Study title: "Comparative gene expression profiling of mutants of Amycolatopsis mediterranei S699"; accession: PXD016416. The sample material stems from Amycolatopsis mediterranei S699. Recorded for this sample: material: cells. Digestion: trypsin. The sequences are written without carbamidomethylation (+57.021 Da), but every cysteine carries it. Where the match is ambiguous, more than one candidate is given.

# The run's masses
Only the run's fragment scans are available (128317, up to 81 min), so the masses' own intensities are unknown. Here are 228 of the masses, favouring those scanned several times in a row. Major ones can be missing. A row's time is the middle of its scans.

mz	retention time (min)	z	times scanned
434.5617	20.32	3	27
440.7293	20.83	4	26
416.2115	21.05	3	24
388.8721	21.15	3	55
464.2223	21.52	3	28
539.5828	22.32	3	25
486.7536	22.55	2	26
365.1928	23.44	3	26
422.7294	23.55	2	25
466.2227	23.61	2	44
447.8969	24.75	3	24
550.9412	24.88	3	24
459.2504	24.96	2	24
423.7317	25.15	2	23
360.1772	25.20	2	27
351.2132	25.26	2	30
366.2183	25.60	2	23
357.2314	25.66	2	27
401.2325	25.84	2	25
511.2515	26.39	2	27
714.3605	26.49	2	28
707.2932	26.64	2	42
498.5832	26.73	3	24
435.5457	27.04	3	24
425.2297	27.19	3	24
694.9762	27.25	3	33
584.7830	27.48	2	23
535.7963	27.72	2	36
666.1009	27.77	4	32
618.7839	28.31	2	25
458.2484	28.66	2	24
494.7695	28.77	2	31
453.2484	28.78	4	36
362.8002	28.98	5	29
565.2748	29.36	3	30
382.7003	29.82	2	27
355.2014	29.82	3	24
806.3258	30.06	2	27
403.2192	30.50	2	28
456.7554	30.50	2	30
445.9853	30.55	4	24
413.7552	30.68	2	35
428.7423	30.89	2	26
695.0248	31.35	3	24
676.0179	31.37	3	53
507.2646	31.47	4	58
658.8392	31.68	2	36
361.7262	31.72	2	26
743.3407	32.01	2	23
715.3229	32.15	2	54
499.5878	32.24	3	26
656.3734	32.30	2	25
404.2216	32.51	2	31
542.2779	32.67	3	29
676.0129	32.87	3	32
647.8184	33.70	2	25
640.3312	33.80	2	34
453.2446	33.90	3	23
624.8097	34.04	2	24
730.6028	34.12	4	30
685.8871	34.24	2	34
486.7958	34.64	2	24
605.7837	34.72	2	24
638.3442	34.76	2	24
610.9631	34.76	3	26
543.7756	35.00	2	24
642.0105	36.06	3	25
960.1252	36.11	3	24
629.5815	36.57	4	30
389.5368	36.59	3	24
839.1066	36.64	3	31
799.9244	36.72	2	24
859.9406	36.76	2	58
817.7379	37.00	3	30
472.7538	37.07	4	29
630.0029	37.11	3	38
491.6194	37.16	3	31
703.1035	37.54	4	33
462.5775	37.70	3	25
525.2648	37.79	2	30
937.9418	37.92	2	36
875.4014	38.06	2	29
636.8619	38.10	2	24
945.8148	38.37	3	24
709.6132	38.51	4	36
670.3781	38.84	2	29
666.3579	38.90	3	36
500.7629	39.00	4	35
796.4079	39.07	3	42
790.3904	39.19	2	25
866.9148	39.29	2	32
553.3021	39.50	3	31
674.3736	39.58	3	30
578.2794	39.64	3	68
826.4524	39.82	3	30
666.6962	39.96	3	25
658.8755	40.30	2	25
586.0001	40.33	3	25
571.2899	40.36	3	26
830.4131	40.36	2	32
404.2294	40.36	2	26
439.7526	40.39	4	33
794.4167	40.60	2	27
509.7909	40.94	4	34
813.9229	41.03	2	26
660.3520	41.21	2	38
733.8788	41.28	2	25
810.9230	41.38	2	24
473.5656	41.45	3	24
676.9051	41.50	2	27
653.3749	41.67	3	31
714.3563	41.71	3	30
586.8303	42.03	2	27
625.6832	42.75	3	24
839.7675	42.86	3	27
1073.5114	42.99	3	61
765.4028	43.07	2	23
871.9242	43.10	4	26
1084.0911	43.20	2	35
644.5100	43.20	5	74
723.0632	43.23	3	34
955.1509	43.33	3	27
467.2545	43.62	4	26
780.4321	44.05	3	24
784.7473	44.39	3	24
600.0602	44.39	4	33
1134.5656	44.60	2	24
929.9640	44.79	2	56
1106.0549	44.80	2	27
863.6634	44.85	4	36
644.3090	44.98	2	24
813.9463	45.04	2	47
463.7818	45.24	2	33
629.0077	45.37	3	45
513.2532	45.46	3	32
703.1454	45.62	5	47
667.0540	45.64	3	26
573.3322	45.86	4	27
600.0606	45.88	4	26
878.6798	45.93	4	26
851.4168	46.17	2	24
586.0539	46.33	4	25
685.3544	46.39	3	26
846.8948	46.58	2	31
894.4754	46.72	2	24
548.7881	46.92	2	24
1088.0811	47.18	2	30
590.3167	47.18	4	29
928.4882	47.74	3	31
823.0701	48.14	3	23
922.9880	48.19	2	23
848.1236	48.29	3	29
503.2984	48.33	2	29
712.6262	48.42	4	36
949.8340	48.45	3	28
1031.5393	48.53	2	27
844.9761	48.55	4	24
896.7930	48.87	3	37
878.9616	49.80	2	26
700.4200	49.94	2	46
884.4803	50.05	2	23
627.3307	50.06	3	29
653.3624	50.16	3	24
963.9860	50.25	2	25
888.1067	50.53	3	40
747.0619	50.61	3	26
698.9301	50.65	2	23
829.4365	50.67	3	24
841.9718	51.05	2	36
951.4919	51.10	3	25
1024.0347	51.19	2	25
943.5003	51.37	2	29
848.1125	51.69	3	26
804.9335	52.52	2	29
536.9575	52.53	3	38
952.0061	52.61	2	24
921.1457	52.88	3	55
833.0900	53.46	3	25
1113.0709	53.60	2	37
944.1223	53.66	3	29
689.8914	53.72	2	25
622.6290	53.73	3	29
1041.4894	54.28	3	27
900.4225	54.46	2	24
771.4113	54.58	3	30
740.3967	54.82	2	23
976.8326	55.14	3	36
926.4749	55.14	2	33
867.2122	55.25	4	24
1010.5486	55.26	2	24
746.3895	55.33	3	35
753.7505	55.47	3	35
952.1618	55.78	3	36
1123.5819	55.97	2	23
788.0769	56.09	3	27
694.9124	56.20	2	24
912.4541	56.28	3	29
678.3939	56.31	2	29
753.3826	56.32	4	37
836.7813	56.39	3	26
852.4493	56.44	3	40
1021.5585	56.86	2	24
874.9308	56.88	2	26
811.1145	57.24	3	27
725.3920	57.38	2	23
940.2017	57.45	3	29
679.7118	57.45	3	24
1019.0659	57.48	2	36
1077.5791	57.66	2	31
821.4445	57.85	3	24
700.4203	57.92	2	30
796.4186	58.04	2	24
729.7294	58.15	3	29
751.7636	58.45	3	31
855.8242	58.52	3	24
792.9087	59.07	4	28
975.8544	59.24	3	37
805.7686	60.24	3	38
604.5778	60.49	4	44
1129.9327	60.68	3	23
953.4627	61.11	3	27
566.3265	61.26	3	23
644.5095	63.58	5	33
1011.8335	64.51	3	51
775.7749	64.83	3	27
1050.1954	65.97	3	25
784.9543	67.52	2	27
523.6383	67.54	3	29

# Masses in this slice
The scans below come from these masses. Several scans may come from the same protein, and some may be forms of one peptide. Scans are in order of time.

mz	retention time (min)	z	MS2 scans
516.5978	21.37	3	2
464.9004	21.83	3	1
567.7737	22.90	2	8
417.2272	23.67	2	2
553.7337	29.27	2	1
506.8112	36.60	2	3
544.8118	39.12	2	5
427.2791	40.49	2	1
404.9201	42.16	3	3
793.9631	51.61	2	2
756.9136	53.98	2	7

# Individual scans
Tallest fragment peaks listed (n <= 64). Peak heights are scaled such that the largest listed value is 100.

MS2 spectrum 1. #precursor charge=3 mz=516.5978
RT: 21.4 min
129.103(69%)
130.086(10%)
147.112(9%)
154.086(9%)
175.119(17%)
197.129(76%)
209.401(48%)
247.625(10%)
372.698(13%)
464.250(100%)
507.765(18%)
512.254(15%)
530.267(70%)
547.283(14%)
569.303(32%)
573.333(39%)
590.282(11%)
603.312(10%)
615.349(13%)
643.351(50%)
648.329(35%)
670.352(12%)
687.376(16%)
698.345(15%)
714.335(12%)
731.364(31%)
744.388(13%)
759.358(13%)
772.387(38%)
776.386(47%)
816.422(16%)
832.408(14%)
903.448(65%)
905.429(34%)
ID: RGQSTLEQTDREK
Assignment confidence: firm
Protein: D-alanine--D-alanine ligase (ddl, A0A9R0U743)
What each peak is:
129.103,y1-H2O
130.086,y1-NH3
147.112,y1
512.254,b5-H2O
530.267,b5
547.283,y4
643.351,b6
648.329,y5
759.358,y6-NH3
772.387,b7
776.386,y6
905.429,y7
Another precursor seems to contribute: KSENPSITR, 2+, precursor 516.28. Ions: y1 175.119, y5 573.333, y6 687.376, y7 816.422, y8 903.448

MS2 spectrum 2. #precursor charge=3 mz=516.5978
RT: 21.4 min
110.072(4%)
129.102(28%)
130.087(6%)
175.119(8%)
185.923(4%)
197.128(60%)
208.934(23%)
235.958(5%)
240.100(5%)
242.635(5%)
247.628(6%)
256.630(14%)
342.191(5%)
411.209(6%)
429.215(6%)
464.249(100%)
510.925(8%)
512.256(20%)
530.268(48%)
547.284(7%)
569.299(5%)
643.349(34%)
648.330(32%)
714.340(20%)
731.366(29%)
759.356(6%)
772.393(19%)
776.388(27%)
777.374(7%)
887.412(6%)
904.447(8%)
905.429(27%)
Same precursor as scan 1 and at about the same time. Shared peaks include that scan's b5, b6, b7, y4, y5, y6 and y7.
ID: RGQSTLEQTDREK
Assignment confidence: firm
Protein: D-alanine--D-alanine ligase (ddl, A0A9R0U743)
What each peak is:
129.102,y1-H2O
130.087,y1-NH3
256.630,b5-H2O++
342.191,b3
411.209,b4-H2O
429.215,b4
510.925,precursor-NH3+++
512.256,b5-H2O
530.268,b5
547.284,y4
643.349,b6
648.330,y5
759.356,y6-NH3
772.393,b7
776.388,y6
887.412,y7-H2O
905.429,y7

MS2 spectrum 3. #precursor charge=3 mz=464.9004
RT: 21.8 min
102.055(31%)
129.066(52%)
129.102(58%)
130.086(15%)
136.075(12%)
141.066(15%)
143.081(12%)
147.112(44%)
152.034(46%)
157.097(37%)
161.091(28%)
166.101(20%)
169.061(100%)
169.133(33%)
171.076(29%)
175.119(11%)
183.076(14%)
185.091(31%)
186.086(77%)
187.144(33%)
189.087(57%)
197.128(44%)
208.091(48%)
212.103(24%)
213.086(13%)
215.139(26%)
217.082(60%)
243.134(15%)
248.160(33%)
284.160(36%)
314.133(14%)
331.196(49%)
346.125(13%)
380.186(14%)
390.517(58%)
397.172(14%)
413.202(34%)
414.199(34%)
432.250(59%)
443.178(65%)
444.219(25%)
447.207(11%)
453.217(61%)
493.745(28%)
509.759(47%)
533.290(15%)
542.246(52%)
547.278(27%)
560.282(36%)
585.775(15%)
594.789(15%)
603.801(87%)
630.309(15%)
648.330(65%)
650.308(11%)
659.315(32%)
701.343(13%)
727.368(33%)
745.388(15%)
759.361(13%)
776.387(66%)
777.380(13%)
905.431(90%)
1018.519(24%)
ID: GQSTLEQTDREK picked at isotope +1
Assignment confidence: firm
Protein: D-alanine--D-alanine ligase (ddl, A0A9R0U743)
What each peak is:
102.055,Imm-E
129.102,y1-H2O
130.086,y1-NH3
147.112,y1
161.091,internal ST-CO
169.061,b2-NH3
171.076,internal ST-H2O
186.086,b2
187.144,internal TL-CO
189.087,internal ST
197.128,internal TL-H2O
215.139,internal TL
217.082,internal TD
243.134,internal LE
380.186,y6-NH3++
432.250,y3
444.219,y7-H2O++
453.217,y7++
509.759,y8++
547.278,y4
560.282,y9++
594.789,y10-H2O++
603.801,y10++
630.309,y5-H2O
648.330,y5
659.315,y11-NH3++
759.361,y6-NH3
776.387,y6
905.431,y7
1018.519,y8

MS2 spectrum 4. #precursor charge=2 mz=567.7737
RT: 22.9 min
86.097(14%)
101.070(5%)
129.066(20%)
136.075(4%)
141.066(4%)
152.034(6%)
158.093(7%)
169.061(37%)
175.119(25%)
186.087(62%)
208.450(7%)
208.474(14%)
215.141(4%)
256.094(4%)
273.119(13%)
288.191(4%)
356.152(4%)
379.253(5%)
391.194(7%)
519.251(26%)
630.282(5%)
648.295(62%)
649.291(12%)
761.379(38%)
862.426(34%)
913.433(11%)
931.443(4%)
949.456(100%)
ID: GQSTLEQTDR
Assignment confidence: firm
Protein: D-alanine--D-alanine ligase (ddl, A0A9R0U743)
What each peak is:
86.097,Imm-L/I
101.070,Imm-Q
158.093,a2
169.061,b2-NH3
175.119,y1
186.087,b2
215.141,internal TL
256.094,b3-NH3
273.119,b3
356.152,b4-H2O
391.194,y3
519.251,y4
630.282,y5-H2O
648.295,y5
761.379,y6
862.426,y7
931.443,y8-H2O
949.456,y8

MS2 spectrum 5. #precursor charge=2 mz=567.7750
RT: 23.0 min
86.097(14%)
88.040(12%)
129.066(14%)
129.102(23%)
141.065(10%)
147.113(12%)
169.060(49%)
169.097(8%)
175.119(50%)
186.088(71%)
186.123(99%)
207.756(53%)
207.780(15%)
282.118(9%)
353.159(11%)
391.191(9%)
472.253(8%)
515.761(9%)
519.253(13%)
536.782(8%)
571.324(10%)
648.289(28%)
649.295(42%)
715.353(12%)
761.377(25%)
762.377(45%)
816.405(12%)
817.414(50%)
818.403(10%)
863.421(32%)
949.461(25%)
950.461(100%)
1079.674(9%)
The same precursor as scan 4 and at about the same time. Recurring here: that scan's b2, y1, y3, y4, y5, y6 and y8.
ID: GQSTLEQTDR
Assignment confidence: firm
Protein: D-alanine--D-alanine ligase (ddl, A0A9R0U743)
What each peak is:
86.097,Imm-L/I
88.040,Imm-D
169.060,b2-NH3
175.119,y1
186.088,b2
391.191,y3
519.253,y4
648.289,y5
761.377,y6
949.461,y8

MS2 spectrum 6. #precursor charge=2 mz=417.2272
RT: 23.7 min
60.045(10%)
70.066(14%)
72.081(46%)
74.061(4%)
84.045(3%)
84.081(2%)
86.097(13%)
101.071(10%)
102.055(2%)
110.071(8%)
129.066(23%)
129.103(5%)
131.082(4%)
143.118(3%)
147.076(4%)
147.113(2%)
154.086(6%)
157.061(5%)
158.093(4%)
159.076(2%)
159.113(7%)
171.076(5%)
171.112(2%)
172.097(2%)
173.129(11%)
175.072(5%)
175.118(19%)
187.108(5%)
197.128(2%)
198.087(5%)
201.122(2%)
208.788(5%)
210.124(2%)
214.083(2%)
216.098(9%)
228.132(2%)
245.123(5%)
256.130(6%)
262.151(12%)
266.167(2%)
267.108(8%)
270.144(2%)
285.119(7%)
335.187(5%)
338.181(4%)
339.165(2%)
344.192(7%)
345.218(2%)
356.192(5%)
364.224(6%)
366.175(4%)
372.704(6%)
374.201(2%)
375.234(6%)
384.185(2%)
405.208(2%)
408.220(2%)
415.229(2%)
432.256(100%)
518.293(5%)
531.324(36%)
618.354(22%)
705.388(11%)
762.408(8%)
ID: AGSSVGISR
Assignment confidence: firm
Protein: D-alanine--D-alanine ligase (ddl, A0A9R0U743)
What each peak is:
60.045,Imm-S
72.081,Imm-V
86.097,Imm-L/I
101.071,a2
129.066,b2
143.118,internal GI-CO
147.076,internal SS-CO
157.061,internal SS-H2O
158.093,y1-NH3
159.113,internal SV-CO
171.112,internal GI
173.129,internal IS-CO
175.072,internal SS
175.118,y1
187.108,internal SV
198.087,b3-H2O
201.122,internal IS
216.098,b3
245.123,y2-NH3
262.151,y2
266.167,y5++
285.119,b4-H2O
344.192,y7-H2O++
372.704,y8-H2O++
375.234,y3
384.185,b5-H2O
408.220,precursor-H2O++
415.229,y4-NH3
432.256,y4
531.324,y5
618.354,y6
705.388,y7
762.408,y8

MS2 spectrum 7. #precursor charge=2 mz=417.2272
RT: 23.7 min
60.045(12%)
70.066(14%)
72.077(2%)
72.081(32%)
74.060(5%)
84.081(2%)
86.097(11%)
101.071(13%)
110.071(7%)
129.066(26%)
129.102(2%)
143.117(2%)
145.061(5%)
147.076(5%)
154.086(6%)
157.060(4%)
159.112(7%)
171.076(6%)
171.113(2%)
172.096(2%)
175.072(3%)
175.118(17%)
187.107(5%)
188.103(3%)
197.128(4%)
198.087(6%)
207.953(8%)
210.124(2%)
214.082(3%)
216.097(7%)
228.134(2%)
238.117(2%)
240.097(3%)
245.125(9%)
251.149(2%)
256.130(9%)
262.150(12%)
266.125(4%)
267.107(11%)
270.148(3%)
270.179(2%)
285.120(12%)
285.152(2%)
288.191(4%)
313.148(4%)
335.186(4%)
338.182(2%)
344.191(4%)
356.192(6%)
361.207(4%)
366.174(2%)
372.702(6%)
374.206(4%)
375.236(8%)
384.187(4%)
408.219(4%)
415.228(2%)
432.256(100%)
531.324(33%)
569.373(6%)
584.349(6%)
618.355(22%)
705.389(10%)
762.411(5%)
Same precursor as scan 6 and at about the same time. Recurring here: that scan's y1, y2, y3, y4, y5, y6, y7 and y8.
ID: AGSSVGISR
Assignment confidence: firm
Protein: D-alanine--D-alanine ligase (ddl, A0A9R0U743)
What each peak is:
60.045,Imm-S
72.081,Imm-V
86.097,Imm-L/I
101.071,a2
129.066,b2
143.117,internal GI-CO
145.061,internal GS
147.076,internal SS-CO
157.060,internal SS-H2O
159.112,internal SV-CO
171.113,internal GI
175.072,internal SS
175.118,y1
187.107,internal SV
188.103,a3
198.087,b3-H2O
216.097,b3
245.125,y2-NH3
262.150,y2
270.179,internal VGI
285.120,b4-H2O
344.191,y7-H2O++
372.702,y8-H2O++
375.236,y3
384.187,b5-H2O
408.219,precursor-H2O++
415.228,y4-NH3
432.256,y4
531.324,y5
618.355,y6
705.389,y7
762.411,y8

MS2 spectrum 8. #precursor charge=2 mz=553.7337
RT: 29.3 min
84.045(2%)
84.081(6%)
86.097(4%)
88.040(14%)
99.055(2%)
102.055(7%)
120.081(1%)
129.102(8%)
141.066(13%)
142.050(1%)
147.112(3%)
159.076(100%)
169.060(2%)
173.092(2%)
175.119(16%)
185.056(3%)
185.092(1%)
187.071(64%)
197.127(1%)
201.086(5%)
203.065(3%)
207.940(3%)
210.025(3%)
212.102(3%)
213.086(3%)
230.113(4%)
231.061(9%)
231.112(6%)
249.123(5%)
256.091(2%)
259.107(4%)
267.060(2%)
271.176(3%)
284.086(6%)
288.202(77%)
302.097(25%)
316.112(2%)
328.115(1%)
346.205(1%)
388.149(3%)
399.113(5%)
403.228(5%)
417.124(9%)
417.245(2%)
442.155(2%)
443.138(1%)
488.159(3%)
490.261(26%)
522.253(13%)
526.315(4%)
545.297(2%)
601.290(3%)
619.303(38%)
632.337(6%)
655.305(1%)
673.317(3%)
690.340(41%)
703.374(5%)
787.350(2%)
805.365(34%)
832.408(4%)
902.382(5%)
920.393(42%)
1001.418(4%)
ID: unknown

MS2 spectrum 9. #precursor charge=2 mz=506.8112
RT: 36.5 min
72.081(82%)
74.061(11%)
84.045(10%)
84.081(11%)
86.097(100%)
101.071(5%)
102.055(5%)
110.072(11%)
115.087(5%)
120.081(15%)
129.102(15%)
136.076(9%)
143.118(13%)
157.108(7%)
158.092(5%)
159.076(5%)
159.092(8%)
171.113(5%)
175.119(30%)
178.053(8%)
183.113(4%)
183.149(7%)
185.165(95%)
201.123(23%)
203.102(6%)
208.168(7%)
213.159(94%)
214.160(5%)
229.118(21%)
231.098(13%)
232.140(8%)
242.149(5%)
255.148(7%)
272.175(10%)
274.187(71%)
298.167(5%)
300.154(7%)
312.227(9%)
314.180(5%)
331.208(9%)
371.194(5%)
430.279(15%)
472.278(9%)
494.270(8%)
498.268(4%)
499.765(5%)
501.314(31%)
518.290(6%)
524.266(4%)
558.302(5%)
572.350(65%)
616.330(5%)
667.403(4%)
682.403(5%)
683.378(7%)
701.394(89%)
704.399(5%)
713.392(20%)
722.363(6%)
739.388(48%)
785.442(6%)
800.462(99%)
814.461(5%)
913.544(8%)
ID: VLVEAAVVGR
Assignment confidence: firm
Protein: D-alanine--D-alanine ligase (ddl, A0A9R0U743)
What each peak is:
72.081,Imm-V
84.045,Imm-E-H2O
86.097,Imm-L/I
102.055,Imm-E
143.118,internal AV-CO
157.108,y1-H2O
158.092,y1-NH3
171.113,internal AV
175.119,y1
185.165,a2
201.123,internal VE-CO
213.159,b2
229.118,internal VE
232.140,y2
242.149,internal AAV
300.154,internal VEA
312.227,b3
314.180,y3-NH3
331.208,y3
371.194,internal VEAA
430.279,y4
501.314,y5
572.350,y6
683.378,y7-H2O
701.394,y7
800.462,y8
913.544,y9

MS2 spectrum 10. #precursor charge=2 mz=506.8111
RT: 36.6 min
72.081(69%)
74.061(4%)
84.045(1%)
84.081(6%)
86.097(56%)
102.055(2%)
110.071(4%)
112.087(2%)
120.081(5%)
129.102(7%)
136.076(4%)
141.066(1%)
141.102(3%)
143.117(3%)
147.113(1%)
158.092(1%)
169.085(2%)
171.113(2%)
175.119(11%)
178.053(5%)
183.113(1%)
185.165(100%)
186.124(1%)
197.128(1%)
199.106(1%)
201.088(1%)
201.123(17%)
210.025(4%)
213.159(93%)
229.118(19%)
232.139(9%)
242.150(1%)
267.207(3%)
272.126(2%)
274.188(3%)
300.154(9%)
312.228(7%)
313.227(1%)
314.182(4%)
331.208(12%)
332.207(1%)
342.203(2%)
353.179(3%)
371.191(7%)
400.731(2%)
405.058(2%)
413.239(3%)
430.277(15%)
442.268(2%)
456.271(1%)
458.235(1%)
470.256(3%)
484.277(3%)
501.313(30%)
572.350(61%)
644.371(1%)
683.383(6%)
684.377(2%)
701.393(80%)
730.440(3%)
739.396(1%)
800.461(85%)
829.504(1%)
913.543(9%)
Same precursor as scan 9 and at about the same time. The peaks in common include scan 9's y2, y3, y4, y5, y6, y7, y8 and y9.
ID: VLVEAAVVGR
Assignment confidence: firm
Protein: D-alanine--D-alanine ligase (ddl, A0A9R0U743)
What each peak is:
72.081,Imm-V
84.045,Imm-E-H2O
86.097,Imm-L/I
102.055,Imm-E
112.087,Imm-R-NH3
143.117,internal AV-CO
158.092,y1-NH3
171.113,internal AV
175.119,y1
185.165,a2
201.088,internal EA
201.123,internal VE-CO
213.159,b2
229.118,internal VE
232.139,y2
242.150,internal AAV
272.126,internal EAA
300.154,internal VEA
312.228,b3
314.182,y3-NH3
331.208,y3
342.203,internal LVE
371.191,internal VEAA
400.731,y8++
413.239,internal LVEA
430.277,y4
501.313,y5
572.350,y6
683.383,y7-H2O
701.393,y7
800.461,y8
913.543,y9

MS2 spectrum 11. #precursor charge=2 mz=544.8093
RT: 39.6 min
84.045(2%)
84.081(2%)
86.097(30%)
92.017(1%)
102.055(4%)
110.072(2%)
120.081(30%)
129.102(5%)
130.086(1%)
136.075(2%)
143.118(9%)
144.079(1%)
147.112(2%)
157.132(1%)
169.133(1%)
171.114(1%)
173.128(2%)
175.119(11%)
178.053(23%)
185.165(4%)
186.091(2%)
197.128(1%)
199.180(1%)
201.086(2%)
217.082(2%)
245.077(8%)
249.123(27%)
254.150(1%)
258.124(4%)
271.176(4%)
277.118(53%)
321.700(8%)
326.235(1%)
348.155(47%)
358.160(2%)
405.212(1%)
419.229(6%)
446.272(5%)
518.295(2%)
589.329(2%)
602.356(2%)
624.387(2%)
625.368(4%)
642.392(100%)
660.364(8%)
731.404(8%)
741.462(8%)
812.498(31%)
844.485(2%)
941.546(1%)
ID: FEAVPVGITR
Assignment confidence: firm
Protein: D-alanine--D-alanine ligase (ddl, A0A9R0U743)
What each peak is:
84.045,Imm-E-H2O
86.097,Imm-L/I
102.055,Imm-E
120.081,Imm-F
143.118,internal AV-CO
169.133,internal VP-CO
171.114,internal AV
175.119,y1
197.128,internal VP
201.086,internal EA
249.123,a2
254.150,internal PVG
277.118,b2
321.700,y6++
348.155,b3
446.272,y4
624.387,y6-H2O
625.368,y6-NH3
642.392,y6
741.462,y7
812.498,y8
941.546,y9
Another precursor seems to contribute: DELAAALTER, 2+, precursor 544.78. Ions: b2 245.077, b3 358.160, y4 518.295, y5 589.329, y6 660.364, y7 731.404, y8 844.485

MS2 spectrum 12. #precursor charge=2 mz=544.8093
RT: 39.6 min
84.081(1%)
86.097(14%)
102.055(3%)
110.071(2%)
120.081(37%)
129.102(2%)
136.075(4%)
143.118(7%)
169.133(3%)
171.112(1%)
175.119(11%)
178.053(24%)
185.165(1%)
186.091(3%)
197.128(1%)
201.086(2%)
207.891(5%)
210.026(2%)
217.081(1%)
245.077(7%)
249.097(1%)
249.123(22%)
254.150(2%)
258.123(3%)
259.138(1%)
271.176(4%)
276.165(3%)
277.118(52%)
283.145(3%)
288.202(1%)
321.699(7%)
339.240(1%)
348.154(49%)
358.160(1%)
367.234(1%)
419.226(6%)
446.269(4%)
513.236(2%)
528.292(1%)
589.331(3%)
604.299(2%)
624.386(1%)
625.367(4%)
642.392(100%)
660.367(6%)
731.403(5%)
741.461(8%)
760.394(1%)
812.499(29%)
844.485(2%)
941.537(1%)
Same precursor as scan 11 and at about the same time. The peaks in common include scan 11's b3, y1, y4, y6, y6++, y7, y8 and y9.
ID: FEAVPVGITR
Assignment confidence: firm
Protein: D-alanine--D-alanine ligase (ddl, A0A9R0U743)
What each peak is:
86.097,Imm-L/I
102.055,Imm-E
120.081,Imm-F
143.118,internal AV-CO
169.133,internal VP-CO
171.112,internal AV
175.119,y1
197.128,internal VP
201.086,internal EA
249.123,a2
254.150,internal PVG
259.138,y2-NH3
276.165,y2
277.118,b2
321.699,y6++
348.154,b3
367.234,internal AVPV
446.269,y4
624.386,y6-H2O
625.367,y6-NH3
642.392,y6
741.461,y7
812.499,y8
941.537,y9
Another precursor seems to contribute: DELAAALTER, 2+, precursor 544.78. Ions: b2 245.077, b3 358.160, y5 589.331, y6 660.367, y7 731.403, y8 844.485

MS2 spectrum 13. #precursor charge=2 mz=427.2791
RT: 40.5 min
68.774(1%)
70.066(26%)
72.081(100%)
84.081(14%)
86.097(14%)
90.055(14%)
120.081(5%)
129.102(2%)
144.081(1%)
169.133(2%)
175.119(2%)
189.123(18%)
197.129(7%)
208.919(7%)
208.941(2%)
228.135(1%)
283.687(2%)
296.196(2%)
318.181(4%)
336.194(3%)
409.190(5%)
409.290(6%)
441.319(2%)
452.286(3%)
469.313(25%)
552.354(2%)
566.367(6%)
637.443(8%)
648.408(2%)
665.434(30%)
ID: none found

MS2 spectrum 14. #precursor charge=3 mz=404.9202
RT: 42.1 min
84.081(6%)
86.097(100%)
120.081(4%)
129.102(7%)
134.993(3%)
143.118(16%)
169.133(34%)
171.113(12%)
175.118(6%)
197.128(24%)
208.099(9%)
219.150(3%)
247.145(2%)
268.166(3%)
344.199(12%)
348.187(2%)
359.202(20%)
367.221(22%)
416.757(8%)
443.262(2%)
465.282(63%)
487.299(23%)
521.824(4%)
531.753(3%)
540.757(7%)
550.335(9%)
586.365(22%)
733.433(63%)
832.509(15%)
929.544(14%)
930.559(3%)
ID: LGLPVFVKPSR
Assignment confidence: firm
Protein: D-alanine--D-alanine ligase (ddl, A0A9R0U743)
What each peak is:
84.081,Imm-K-NH3
86.097,Imm-L/I
120.081,Imm-F
143.118,a2
169.133,internal PV-CO
171.113,b2
175.118,y1
197.128,internal PV
219.150,internal VF-CO
247.145,internal VF
268.166,internal GLP
344.199,internal PVF
359.202,y3
367.221,y6++
416.757,y7++
443.262,internal PVFV
465.282,y8++
487.299,y4
521.824,y9++
550.335,y10++
586.365,y5
733.433,y6
832.509,y7
929.544,y8

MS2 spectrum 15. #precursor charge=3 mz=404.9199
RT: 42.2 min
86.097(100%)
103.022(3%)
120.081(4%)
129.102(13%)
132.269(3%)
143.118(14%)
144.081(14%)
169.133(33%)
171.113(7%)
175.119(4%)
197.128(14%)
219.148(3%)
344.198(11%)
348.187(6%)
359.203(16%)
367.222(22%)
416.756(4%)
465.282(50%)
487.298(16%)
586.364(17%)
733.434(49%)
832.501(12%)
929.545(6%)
Same precursor as scan 14 and at about the same time. The peaks in common include scan 14's y3, y4, y5, y6, y6++, y7, y7++ and y8++.
ID: LGLPVFVKPSR
Assignment confidence: firm
Protein: D-alanine--D-alanine ligase (ddl, A0A9R0U743)
What each peak is:
86.097,Imm-L/I
120.081,Imm-F
143.118,a2
169.133,internal PV-CO
171.113,b2
175.119,y1
197.128,internal PV
344.198,internal PVF
359.203,y3
367.222,y6++
416.756,y7++
465.282,y8++
487.298,y4
586.364,y5
733.434,y6
832.501,y7

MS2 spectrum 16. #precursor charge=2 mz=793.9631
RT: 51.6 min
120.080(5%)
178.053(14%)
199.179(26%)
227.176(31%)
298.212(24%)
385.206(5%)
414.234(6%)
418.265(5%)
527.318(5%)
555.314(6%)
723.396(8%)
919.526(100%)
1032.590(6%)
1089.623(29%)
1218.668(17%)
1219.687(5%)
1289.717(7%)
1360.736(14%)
ID: LLAAEGLPVGTFSALK
Assignment confidence: firm
Protein: D-alanine--D-alanine ligase (ddl, A0A9R0U743)
What each peak is:
120.080,Imm-F
199.179,a2
227.176,b2
298.212,b3
385.206,internal LAAE
418.265,y4
527.318,a6
555.314,b6
723.396,y7
919.526,y9
1032.590,y10
1089.623,y11
1218.668,y12
1289.717,y13
1360.736,y14

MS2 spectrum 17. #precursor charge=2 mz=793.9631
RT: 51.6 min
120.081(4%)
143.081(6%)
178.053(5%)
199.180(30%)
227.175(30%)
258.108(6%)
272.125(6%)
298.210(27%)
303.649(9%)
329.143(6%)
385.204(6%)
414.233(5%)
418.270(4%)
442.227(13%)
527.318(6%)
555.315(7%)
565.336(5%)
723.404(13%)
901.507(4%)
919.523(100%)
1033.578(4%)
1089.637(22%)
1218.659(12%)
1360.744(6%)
The same precursor as scan 16 and at about the same time. Shared peaks include scan 16's b3, b6, y4, y7, y9, y11, y12 and y14.
ID: LLAAEGLPVGTFSALK
Assignment confidence: firm
Protein: D-alanine--D-alanine ligase (ddl, A0A9R0U743)
What each peak is:
120.081,Imm-F
143.081,internal AA
199.180,a2
227.175,b2
258.108,internal AEG
272.125,internal AAE
298.210,b3
329.143,internal AAEG
418.270,y4
527.318,a6
555.315,b6
565.336,y5
723.404,y7
901.507,y9-H2O
919.523,y9
1089.637,y11
1218.659,y12
1360.744,y14

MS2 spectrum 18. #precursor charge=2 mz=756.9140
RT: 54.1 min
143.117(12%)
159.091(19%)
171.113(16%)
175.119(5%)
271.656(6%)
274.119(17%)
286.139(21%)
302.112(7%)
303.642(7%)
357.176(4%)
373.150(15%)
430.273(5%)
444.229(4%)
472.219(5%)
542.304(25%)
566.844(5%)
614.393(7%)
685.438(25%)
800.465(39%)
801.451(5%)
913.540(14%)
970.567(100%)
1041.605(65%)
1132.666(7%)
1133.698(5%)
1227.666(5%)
ID: VADWAGLDAAIALAR
Assignment confidence: firm
Protein: D-alanine--D-alanine ligase (ddl, A0A9R0U743)
What each peak is:
143.117,a2
159.091,Imm-W
171.113,b2
175.119,y1
274.119,internal DW-CO
286.139,b3
302.112,internal DW
357.176,internal AGLD
373.150,internal ADW
430.273,y4
472.219,b4
614.393,y6
685.438,y7
800.465,y8
913.540,y9
970.567,y10
1041.605,y11
1227.666,y12

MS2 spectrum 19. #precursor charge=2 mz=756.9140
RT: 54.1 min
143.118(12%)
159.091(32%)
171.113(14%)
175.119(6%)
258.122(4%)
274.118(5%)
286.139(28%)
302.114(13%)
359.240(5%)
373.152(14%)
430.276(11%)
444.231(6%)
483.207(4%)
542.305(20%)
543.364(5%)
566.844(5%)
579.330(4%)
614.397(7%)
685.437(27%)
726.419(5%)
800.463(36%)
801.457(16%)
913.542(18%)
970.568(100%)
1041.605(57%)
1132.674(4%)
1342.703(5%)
The same precursor as scan 18 and at about the same time. Shared peaks include that scan's y1, y4, y6, y7, y8, y9, y10 and y11.
ID: VADWAGLDAAIALAR
Assignment confidence: firm
Protein: D-alanine--D-alanine ligase (ddl, A0A9R0U743)
What each peak is:
143.118,a2
159.091,Imm-W
171.113,b2
175.119,y1
258.122,internal WA
274.118,internal DW-CO
286.139,b3
302.114,internal DW
359.240,y3
373.152,internal ADW
430.276,y4
543.364,y5
614.397,y6
685.437,y7
800.463,y8
913.542,y9
970.568,y10
1041.605,y11
1342.703,y13

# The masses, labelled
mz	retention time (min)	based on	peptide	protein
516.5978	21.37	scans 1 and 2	RGQSTLEQTDREK	ddl
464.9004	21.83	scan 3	GQSTLEQTDREK picked at isotope +1	ddl
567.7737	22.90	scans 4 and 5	GQSTLEQTDR	ddl
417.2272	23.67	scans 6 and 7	AGSSVGISR	ddl
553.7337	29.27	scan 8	unknown	-
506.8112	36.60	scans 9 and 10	VLVEAAVVGR	ddl
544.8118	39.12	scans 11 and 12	FEAVPVGITR	ddl
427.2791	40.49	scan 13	unknown	-
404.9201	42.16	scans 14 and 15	LGLPVFVKPSR	ddl
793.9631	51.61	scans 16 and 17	LLAAEGLPVGTFSALK	ddl
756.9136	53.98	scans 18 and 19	VADWAGLDAAIALAR	ddl

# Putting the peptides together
- Scans 1, 2, 3, 4, 5, 6, 7, 9, 10, 11, 12, 14, 15, 16, 17, 18 and 19: 9 peptides of D-alanine--D-alanine ligase (ddl, A0A9R0U743). These scans cover residues 37-46, 150-213 and 219-228 of its 364 residues.